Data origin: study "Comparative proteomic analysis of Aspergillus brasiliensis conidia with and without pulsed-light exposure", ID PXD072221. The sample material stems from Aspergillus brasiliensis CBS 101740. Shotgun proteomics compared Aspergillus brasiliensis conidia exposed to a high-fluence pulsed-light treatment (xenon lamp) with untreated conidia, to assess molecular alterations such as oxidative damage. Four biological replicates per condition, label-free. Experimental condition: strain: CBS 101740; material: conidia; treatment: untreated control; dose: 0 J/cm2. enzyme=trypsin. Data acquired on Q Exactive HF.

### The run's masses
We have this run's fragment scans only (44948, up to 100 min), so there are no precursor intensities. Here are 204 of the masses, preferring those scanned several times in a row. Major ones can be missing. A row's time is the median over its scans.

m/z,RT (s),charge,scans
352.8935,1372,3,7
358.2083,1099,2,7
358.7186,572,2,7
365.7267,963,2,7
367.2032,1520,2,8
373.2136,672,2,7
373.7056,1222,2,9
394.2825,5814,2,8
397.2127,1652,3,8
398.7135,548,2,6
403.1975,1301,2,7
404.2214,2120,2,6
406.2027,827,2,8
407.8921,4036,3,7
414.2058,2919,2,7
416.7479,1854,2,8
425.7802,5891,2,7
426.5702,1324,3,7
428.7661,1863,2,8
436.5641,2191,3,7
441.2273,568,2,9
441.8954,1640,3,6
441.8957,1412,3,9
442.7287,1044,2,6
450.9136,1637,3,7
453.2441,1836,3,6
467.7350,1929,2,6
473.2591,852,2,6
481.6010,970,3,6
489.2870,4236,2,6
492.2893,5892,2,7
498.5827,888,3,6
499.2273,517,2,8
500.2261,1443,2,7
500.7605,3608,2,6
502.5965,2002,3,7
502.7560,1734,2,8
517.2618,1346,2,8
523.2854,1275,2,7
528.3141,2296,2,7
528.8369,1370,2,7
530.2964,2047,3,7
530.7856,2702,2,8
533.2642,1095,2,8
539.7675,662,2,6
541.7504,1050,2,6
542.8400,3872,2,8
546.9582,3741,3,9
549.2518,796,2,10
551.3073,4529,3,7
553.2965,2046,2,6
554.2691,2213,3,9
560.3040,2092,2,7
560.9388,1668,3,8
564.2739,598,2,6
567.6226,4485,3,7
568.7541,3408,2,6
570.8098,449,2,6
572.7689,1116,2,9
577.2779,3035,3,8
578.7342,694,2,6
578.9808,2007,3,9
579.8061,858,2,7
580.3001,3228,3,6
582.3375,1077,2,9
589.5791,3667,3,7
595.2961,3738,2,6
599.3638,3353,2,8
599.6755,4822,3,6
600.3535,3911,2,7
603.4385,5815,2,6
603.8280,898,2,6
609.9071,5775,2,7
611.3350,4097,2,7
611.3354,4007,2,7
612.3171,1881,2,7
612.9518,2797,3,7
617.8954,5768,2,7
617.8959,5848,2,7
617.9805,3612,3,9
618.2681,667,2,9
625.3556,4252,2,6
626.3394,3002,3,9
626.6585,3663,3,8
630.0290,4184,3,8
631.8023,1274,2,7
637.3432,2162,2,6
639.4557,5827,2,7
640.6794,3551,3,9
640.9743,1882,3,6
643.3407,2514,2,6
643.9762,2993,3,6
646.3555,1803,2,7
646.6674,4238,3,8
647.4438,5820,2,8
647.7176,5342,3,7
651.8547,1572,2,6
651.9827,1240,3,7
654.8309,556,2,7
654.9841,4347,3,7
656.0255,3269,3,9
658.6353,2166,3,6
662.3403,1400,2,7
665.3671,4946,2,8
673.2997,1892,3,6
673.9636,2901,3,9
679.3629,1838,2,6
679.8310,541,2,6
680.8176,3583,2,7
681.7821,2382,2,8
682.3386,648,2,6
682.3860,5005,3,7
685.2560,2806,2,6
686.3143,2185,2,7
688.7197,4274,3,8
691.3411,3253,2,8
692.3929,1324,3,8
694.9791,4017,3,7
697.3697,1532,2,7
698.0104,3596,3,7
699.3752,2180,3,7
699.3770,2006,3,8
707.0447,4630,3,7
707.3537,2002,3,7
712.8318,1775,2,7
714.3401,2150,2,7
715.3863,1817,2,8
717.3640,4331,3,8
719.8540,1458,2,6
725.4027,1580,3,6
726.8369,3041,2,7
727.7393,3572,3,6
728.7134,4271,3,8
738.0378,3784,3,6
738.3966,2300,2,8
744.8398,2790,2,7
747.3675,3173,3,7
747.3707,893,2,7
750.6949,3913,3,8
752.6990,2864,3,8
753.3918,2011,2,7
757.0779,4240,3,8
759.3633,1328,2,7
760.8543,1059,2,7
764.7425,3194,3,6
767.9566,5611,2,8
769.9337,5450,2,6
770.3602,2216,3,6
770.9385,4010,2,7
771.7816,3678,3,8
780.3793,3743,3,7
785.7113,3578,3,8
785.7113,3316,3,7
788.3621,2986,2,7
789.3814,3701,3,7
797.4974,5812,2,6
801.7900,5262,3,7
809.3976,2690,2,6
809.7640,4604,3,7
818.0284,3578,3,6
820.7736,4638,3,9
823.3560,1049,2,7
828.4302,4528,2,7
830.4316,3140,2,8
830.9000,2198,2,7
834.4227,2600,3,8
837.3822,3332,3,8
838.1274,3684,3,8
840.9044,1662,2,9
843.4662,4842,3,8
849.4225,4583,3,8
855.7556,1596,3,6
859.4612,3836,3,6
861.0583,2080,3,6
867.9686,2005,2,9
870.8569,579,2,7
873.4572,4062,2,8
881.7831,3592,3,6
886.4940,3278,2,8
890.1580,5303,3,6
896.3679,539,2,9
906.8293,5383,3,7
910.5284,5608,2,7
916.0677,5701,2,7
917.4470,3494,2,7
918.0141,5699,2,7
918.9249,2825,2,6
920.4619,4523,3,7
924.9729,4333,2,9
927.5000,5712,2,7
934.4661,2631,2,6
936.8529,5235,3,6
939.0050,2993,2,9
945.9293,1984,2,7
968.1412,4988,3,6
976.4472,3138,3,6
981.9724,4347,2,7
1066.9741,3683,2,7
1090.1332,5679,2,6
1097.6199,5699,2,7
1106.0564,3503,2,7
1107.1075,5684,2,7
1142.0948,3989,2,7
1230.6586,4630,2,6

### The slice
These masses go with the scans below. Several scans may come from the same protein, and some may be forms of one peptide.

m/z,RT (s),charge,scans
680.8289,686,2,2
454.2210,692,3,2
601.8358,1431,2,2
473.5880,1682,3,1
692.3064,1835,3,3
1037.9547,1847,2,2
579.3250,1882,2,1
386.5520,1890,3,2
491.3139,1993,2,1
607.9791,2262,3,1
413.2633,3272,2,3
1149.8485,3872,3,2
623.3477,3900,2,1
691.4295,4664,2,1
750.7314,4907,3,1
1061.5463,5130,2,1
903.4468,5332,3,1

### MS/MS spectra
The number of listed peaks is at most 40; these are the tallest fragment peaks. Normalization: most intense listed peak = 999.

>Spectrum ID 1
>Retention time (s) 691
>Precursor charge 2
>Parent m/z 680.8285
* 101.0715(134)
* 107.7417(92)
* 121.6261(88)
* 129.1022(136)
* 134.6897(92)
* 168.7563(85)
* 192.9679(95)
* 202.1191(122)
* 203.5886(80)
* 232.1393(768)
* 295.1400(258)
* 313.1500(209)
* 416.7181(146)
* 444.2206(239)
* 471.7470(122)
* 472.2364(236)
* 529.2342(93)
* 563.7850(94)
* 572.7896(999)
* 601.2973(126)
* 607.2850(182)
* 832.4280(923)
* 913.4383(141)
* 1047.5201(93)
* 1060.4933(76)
Ion assignments: y2 (232.1393) | y4 (444.2206) | y5 (607.2850) | y7 (832.4280) | y7^2 (416.7181) | y9 (1047.5201) | y10^2 (572.7896) | y8-18^2 (471.7470) | y8-17^2 (472.2364) | y10-18^2 (563.7850) | internal PSQ-18 (295.1400) | internal PSQ (313.1500) | internal PKYPD (601.2973) | imm Q (101.0715)
Plausible peptides: {"TDPSQPKYPDGR": "very strong"}
Protein: Multicopper oxidase (ASPBRDRAFT_197903, A0A1L9UEW8)

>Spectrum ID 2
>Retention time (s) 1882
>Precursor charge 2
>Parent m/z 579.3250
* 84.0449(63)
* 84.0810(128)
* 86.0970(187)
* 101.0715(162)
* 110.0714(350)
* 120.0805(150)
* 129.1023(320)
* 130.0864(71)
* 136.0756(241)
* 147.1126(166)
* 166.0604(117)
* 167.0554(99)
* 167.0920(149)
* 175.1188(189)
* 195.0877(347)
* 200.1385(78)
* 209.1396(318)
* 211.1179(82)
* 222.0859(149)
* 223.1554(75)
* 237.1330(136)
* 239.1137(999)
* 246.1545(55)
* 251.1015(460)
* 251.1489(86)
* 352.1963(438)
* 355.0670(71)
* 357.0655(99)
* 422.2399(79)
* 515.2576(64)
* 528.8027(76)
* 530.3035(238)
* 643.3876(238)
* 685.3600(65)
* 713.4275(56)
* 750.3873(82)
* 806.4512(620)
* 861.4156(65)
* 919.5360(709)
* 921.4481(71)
Ion assignments: y1 (175.1188) | y5 (530.3035) | y6 (643.3876) | y7 (806.4512) | y8 (919.5360) | y9^2 (528.8027) | b2 (239.1137) | b3 (352.1963) | b4 (515.2576) | b6 (685.3600) | a2 (211.1179) | internal HL-28 (223.1554) | internal HL (251.1489) | imm Q-17 (84.0449) | imm L/I (86.0970) | imm Q (101.0715) | imm H (110.0714) | imm Y (136.0756)
Plausible peptides: {"THLYIGIGQR": "very strong"}
Protein: Multicopper oxidase (ASPBRDRAFT_197903, A0A1L9UEW8)

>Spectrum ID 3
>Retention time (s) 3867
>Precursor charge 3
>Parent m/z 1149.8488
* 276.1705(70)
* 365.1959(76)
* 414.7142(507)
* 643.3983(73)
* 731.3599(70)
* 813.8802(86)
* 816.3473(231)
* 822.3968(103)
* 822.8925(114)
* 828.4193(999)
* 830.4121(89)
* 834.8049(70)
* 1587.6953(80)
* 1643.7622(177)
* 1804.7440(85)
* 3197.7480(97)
Ion assignments: y6 (731.3599) | y7 (828.4193) | y7^2 (414.7142) | y15 (1643.7622) | y15^2 (822.3968) | b2 (276.1705) | b15 (1804.7440) | y15-17^2 (813.8802) | y15^2+i (822.8925)
Plausible peptides: {"FKPLDTTTDGFEC(cam)EYPGLGNDFDPPSEKDR": "weak"}
Protein: Multicopper oxidase (ASPBRDRAFT_197903, A0A1L9UEW8), if the peptide is right

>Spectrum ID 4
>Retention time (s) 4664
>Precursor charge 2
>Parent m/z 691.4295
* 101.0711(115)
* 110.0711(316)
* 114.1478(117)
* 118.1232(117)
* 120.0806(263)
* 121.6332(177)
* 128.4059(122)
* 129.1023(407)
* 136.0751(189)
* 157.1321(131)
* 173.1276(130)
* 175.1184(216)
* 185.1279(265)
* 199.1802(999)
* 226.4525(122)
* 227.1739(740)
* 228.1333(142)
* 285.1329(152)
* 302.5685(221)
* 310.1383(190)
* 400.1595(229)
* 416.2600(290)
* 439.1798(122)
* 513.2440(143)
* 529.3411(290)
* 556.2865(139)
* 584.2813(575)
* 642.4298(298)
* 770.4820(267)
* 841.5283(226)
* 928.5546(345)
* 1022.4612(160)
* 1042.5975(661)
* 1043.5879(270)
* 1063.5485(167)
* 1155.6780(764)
Ion assignments: y1 (175.1184) | y4 (416.2600) | y5 (529.3411) | y6 (642.4298) | y7 (770.4820) | y8 (841.5283) | y9 (928.5546) | y10 (1042.5975) | y11 (1155.6780) | b2 (227.1739) | a2 (199.1802) | internal LA-28 (157.1321) | internal LA (185.1279) | internal LN (228.1333) | imm Q (101.0711)
Plausible peptides: {"LILNSAQLLGLAR": "very strong"}
Protein: IMP-specific 5'-nucleotidase 1 (ASPBRDRAFT_210144, A0A1L9U987)

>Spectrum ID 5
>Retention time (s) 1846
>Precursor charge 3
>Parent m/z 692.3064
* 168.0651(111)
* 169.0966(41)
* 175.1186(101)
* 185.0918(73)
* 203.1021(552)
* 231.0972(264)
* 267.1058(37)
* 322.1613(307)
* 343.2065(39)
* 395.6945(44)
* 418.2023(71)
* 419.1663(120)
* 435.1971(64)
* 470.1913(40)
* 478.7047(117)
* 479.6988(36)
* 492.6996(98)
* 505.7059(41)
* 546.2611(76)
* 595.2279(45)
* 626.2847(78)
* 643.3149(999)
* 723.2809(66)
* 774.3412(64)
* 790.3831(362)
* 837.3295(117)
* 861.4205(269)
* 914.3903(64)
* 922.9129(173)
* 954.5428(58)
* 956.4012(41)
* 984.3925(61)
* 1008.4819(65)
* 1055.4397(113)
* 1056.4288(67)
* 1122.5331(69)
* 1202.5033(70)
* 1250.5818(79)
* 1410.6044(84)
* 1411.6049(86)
Ion assignments: y1 (175.1186) | y3 (418.2023) | y4 (546.2611) | y5 (643.3149) | y5^2 (322.1613) | y6 (790.3831) | y6^2 (395.6945) | y7 (861.4205) | y8 (1008.4819) | y9 (1122.5331) | y10 (1250.5818) | y12^2 (774.3412) | y15^2 (922.9129) | b2 (231.0972) | y5-17 (626.2847) | y15-17^2 (914.3903) | a2 (203.1021) | internal PA (169.0966) | internal EH (267.1058) | internal PAEH (435.1971) | internal PAEHC(cam) (595.2279)
Plausible peptides: {"TEPAEHC(cam)QNFAFPQNER": "very strong"}
Protein: Multicopper oxidase (ASPBRDRAFT_197903, A0A1L9UEW8)

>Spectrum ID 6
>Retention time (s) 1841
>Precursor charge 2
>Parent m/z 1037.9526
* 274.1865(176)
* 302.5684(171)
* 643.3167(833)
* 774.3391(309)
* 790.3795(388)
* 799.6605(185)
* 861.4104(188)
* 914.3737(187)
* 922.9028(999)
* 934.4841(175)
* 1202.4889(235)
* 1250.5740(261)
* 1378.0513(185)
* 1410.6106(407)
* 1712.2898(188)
The same neutral mass as scan 5, at another charge and at about the same time. Recurring here: scan 5's y5, y6, y7, y10, y12^2 and y15^2.
Ion assignments: y5 (643.3167) | y6 (790.3795) | y7 (861.4104) | y10 (1250.5740) | y11 (1410.6106) | y12^2 (774.3391) | y15^2 (922.9028)
Plausible peptides: {"TEPAEHC(cam)QNFAFPQNER": "strong"}
Protein: Multicopper oxidase (ASPBRDRAFT_197903, A0A1L9UEW8)

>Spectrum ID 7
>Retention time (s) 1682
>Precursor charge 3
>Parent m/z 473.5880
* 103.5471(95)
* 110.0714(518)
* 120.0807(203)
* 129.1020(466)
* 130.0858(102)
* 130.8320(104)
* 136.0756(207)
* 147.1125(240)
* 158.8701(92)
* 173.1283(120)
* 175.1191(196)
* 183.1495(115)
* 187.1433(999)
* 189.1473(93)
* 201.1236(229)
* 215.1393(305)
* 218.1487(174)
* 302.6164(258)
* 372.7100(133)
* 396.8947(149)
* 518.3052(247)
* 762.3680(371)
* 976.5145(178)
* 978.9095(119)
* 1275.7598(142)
Ion assignments: y1 (175.1191) | y5 (518.3052) | y7 (762.3680) | y9 (976.5145) | b2 (215.1393) | a2 (187.1433)
Plausible peptides: {"TIEVTLEDGSKAR": "strong"}
Protein: Glutathione reductase (ASPBRDRAFT_33102, A0A1L9U9Z1)

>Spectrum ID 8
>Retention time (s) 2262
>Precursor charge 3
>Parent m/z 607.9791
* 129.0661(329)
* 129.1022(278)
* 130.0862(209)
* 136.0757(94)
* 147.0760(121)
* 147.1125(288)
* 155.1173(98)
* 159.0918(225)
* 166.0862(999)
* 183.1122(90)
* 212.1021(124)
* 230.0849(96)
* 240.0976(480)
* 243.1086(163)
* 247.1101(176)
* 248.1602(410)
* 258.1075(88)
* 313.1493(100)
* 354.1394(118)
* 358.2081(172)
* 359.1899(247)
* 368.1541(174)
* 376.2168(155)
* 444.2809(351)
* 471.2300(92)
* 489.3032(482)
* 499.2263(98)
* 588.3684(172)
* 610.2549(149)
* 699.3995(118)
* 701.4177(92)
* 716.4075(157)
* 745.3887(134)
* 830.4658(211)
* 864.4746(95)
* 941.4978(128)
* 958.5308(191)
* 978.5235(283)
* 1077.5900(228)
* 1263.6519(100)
Ion assignments: y1 (147.1125) | y4 (444.2809) | y6 (701.4177) | y7 (864.4746) | y8 (978.5235) | y9 (1077.5900) | b2 (247.1101) | y1-18 (129.1022) | y1-17 (130.0862) | b2-64 (183.1122) | internal SGPA (313.1493) | internal AWVN (471.2300) | imm Y (136.0757) | imm W (159.0918)
Plausible peptides: {"VM(ox)SGPAWVNYKEPTVK": "very strong"}
Protein: Multicopper oxidase (ASPBRDRAFT_197903, A0A1L9UEW8)

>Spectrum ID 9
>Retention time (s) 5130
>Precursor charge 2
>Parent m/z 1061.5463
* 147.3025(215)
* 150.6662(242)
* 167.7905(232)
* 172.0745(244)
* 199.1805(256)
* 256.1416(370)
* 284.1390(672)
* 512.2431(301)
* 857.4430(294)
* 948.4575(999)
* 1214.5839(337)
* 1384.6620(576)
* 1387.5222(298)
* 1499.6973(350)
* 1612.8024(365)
Ion assignments: y9 (1214.5839) | y11 (1384.6620) | y12 (1499.6973) | y13 (1612.8024) | y15^2 (948.4575) | a2 (199.1805) | internal PW-28 (256.1416) | internal PW (284.1390)
Plausible peptides: {"LLPWLDGLLDEDERYFK": "strong"}
Protein: Fructose-bisphosphate aldolase (ASPBRDRAFT_115671, A0A1L9UX01)

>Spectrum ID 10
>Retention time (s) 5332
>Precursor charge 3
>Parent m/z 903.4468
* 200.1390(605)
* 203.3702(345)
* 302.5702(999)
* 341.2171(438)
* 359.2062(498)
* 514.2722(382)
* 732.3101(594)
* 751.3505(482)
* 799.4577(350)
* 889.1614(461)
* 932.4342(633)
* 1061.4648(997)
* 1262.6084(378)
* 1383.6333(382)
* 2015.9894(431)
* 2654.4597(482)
Ion assignments: y3 (359.2062) | y6 (732.3101) | y8 (932.4342) | y9 (1061.4648) | b3 (341.2171) | a2 (200.1390)
Plausible peptides: {"NILQTSNLWFVESIESLEEDSPR at M+2": "weak", "NILQTSN(deam)LWFVESIESLEEDSPR at M+1": "very weak"}
Deamidation and a 13C precursor both add about 1 Da.
Protein: Dolichyl-phosphate-mannose--protein mannosyltransferase (ASPBRDRAFT_126334, A0A1L9UIR8), if the peptide is right

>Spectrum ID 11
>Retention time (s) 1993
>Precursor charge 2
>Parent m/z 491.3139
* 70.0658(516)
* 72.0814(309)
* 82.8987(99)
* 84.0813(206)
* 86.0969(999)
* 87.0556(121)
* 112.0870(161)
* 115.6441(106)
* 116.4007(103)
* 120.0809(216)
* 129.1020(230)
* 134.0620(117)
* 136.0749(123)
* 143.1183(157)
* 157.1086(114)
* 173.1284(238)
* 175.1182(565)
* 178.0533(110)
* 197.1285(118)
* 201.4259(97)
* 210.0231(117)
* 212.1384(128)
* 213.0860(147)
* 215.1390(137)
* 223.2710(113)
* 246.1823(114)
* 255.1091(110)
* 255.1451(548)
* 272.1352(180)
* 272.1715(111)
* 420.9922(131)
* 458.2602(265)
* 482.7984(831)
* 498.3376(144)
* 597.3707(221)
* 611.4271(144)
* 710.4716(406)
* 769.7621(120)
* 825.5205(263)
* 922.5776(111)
Ion assignments: y1 (175.1182) | y2 (272.1715) | y4 (498.3376) | y5 (611.4271) | y7 (825.5205) | b2 (272.1352) | b5 (597.3707) | y1-18 (157.1086) | y2-17 (255.1451) | b2-17 (255.1091) | precursor-17^2 (482.7984) | imm P (70.0658) | imm V (72.0814) | imm L/I (86.0969) | imm R-17 (112.0870)
Plausible peptides: {"RDVILLPR": "very strong"}
Protein: Multicopper oxidase (ASPBRDRAFT_197903, A0A1L9UEW8)

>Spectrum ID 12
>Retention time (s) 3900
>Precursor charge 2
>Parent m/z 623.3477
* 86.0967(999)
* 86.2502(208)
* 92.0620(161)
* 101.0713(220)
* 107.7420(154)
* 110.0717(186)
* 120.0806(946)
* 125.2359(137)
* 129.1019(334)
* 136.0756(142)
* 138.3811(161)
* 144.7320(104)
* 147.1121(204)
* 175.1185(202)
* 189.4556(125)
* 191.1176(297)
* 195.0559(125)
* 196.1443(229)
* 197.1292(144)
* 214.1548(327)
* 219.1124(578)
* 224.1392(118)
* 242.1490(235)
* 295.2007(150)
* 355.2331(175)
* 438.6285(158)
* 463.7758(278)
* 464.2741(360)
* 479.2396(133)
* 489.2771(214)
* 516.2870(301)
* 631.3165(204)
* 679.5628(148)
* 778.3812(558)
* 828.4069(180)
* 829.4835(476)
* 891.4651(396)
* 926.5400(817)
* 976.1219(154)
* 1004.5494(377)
Ion assignments: y1 (175.1185) | y4 (516.2870) | y5 (631.3165) | y6 (778.3812) | y7 (891.4651) | y8 (1004.5494) | b2 (242.1490) | b3 (355.2331) | b2-18 (224.1392) | a1 (101.0713) | a2 (214.1548) | imm L/I (86.0967) | imm F (120.0806)
Plausible peptides: {"QLLLFDNNIR": "strong"}
Protein: CCR4-Not complex 3'-5'-exoribonuclease subunit Ccr4 (ASPBRDRAFT_459230, A0A1L9USP2)

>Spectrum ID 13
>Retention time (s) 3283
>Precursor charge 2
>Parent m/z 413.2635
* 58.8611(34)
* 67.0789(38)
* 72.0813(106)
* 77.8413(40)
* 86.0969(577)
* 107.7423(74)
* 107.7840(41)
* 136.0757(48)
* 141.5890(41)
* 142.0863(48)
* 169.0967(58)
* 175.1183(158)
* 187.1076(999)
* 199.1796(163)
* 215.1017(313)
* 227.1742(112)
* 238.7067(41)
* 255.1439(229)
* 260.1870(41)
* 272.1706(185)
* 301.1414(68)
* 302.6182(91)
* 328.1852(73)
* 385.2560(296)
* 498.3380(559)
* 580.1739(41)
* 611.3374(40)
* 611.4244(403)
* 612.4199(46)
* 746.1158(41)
Against scan 11, the neutral mass is about 156.10 Da lighter. The peaks in common include scan 11's y1, y2, y4 and y5.
Ion assignments: y1 (175.1183) | y2 (272.1706) | y3 (385.2560) | y4 (498.3380) | y5 (611.4244) | b2 (215.1017) | b3 (328.1852) | y2-17 (255.1439) | a2 (187.1076) | internal IL-28 (199.1796) | internal IL (227.1742) | imm V (72.0813) | imm L/I (86.0969)
Plausible peptides: {"DVILLPR": "very strong"}
Protein: Multicopper oxidase (ASPBRDRAFT_197903, A0A1L9UEW8)

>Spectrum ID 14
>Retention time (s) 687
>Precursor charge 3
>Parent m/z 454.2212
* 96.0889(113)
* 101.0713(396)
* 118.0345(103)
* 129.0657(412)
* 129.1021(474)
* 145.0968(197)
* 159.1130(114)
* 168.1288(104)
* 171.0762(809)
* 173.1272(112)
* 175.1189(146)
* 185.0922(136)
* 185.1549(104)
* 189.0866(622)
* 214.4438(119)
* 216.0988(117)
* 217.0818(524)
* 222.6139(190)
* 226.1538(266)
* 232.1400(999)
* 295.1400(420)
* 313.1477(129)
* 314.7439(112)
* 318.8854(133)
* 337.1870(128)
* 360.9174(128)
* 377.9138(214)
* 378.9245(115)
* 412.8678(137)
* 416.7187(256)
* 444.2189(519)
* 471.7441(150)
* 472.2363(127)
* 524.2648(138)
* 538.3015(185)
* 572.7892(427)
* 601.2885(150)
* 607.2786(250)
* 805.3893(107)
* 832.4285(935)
The same neutral mass as scan 1, in a different charge state and at about the same time. Shared peaks include scan 1's y2, y4, y5, y7, y7^2 and y10^2.
Ion assignments: y1 (175.1189) | y2 (232.1400) | y4 (444.2189) | y4^2 (222.6139) | y5 (607.2786) | y7 (832.4285) | y7^2 (416.7187) | y9^2 (524.2648) | y10^2 (572.7892) | b2 (217.0818) | y5-18^2 (295.1400) | y8-18^2 (471.7441) | y8-17^2 (472.2363) | a2 (189.0866) | internal PS (185.0922) | internal SQ (216.0988) | internal PK (226.1538) | internal PSQ (313.1477) | internal PSQPK (538.3015) | imm Q (101.0713)
Plausible peptides: {"TDPSQPKYPDGR": "very strong"}
Protein: Multicopper oxidase (ASPBRDRAFT_197903, A0A1L9UEW8)

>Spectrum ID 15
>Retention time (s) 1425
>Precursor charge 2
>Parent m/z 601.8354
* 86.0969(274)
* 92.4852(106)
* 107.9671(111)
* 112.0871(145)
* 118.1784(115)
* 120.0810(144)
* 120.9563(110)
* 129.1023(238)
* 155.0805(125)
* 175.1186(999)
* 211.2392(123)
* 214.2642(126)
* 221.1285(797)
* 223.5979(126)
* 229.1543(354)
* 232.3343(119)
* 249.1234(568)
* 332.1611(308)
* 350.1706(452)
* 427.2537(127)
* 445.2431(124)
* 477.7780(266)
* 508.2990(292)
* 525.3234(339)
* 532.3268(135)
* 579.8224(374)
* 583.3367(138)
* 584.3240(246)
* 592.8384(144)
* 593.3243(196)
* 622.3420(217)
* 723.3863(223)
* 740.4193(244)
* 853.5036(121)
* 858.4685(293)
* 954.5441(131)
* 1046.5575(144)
Ion assignments: y1 (175.1186) | y4 (525.3234) | y6 (740.4193) | y7 (853.5036) | y7^2 (427.2537) | y8 (954.5441) | y8^2 (477.7780) | b2 (249.1234) | b3 (350.1706) | y4-17 (508.2990) | y5-17 (622.3420) | y6-17 (723.3863) | b3-18 (332.1611) | b4-18 (445.2431) | a2 (221.1285) | precursor-17^2 (593.3243) | imm L/I (86.0969) | imm R-17 (112.0871) | imm F (120.0810)
Plausible peptides: {"TFTLTNPPRR": "very strong"}
Protein: Multicopper oxidase (ASPBRDRAFT_197903, A0A1L9UEW8)

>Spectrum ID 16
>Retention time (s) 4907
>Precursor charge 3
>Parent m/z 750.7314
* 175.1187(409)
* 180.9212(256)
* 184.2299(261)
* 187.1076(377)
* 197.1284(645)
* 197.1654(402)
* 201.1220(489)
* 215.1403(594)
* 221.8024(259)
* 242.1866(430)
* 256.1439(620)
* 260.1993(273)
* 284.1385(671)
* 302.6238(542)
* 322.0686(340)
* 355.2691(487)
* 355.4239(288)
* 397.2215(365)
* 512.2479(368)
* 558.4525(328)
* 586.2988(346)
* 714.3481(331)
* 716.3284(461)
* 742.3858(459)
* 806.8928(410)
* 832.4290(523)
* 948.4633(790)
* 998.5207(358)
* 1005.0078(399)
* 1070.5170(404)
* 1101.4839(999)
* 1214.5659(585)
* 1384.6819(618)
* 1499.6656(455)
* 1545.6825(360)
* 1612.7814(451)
Compared with scan 9, this peptide measures about 128.09 Da heavier. The peaks in common include that scan's y9, y11, y13 and y15^2.
Ion assignments: y5 (742.3858) | y8 (1101.4839) | y9 (1214.5659) | y11 (1384.6819) | y13 (1612.7814) | y13^2 (806.8928) | y15^2 (948.4633) | y16^2 (1005.0078) | b2 (242.1866) | b3 (355.2691) | internal LPW (397.2215) | internal PWLD (512.2479)
Plausible peptides: {"KLLPWLDGLLDEDERYFK": "strong"}
Protein: Fructose-bisphosphate aldolase (ASPBRDRAFT_115671, A0A1L9UX01)

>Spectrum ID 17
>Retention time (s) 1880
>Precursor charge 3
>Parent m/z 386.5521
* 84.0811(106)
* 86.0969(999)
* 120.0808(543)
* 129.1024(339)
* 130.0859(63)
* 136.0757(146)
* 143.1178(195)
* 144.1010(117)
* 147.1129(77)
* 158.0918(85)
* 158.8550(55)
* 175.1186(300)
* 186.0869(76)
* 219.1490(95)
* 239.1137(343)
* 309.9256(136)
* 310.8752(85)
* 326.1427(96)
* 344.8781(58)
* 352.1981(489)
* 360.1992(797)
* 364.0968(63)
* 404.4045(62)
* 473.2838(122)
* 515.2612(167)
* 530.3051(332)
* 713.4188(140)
The same neutral mass as scan 2, in a different charge state and at about the same time. Recurring here: that scan's b2, b3, b4, y1 and y5.
Ion assignments: y1 (175.1186) | y3 (360.1992) | y4 (473.2838) | y5 (530.3051) | b2 (239.1137) | b3 (352.1981) | b4 (515.2612) | y1-17 (158.0918) | internal GQ (186.0869) | imm L/I (86.0969) | imm Y (136.0757)
Plausible peptides: {"THLYIGIGQR": "very strong"}
Protein: Multicopper oxidase (ASPBRDRAFT_197903, A0A1L9UEW8)

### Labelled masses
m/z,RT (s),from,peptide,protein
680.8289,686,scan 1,TDPSQPKYPDGR,Multicopper oxidase (A0A1L9UEW8)
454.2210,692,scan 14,TDPSQPKYPDGR,Multicopper oxidase (A0A1L9UEW8)
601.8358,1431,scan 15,TFTLTNPPRR,Multicopper oxidase (A0A1L9UEW8)
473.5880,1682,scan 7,TIEVTLEDGSKAR,Glutathione reductase (A0A1L9U9Z1)
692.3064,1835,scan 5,TEPAEHC(cam)QNFAFPQNER,Multicopper oxidase (A0A1L9UEW8)
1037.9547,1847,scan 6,TEPAEHC(cam)QNFAFPQNER,Multicopper oxidase (A0A1L9UEW8)
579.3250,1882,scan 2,THLYIGIGQR,Multicopper oxidase (A0A1L9UEW8)
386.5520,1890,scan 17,THLYIGIGQR,Multicopper oxidase (A0A1L9UEW8)
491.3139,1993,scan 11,RDVILLPR,Multicopper oxidase (A0A1L9UEW8)
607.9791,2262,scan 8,VM(ox)SGPAWVNYKEPTVK,Multicopper oxidase (A0A1L9UEW8)
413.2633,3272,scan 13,DVILLPR,Multicopper oxidase (A0A1L9UEW8)
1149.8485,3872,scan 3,FKPLDTTTDGFEC(cam)EYPGLGNDFDPPSEKDR (uncertain),"Multicopper oxidase (A0A1L9UEW8), if the peptide is right"
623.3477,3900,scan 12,QLLLFDNNIR,CCR4-Not complex 3'-5'-exoribonuclease subunit Ccr4 (A0A1L9USP2)
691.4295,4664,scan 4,LILNSAQLLGLAR,IMP-specific 5'-nucleotidase 1 (A0A1L9U987)
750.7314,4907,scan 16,KLLPWLDGLLDEDERYFK,Fructose-bisphosphate aldolase (A0A1L9UX01)
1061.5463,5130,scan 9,LLPWLDGLLDEDERYFK,Fructose-bisphosphate aldolase (A0A1L9UX01)
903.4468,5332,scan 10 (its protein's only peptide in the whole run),NILQTSNLWFVESIESLEEDSPR at M+2 (uncertain),"Dolichyl-phosphate-mannose--protein mannosyltransferase (A0A1L9UIR8), if the peptide is right (rests on one peptide)"

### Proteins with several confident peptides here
- Scans 1, 2, 5, 6, 8, 11, 13, 14, 15 and 17: 7 peptides of Multicopper oxidase (ASPBRDRAFT_197903, A0A1L9UEW8). These scans cover residues 153-164, 379-388, 409-425, 509-524 and 616-632 of its 716 residues. Scan 3 may belong here too.
- Scans 9 and 16: 2 peptides of Fructose-bisphosphate aldolase (ASPBRDRAFT_115671, A0A1L9UX01). These scans cover residues 115-132 of its 360 residues.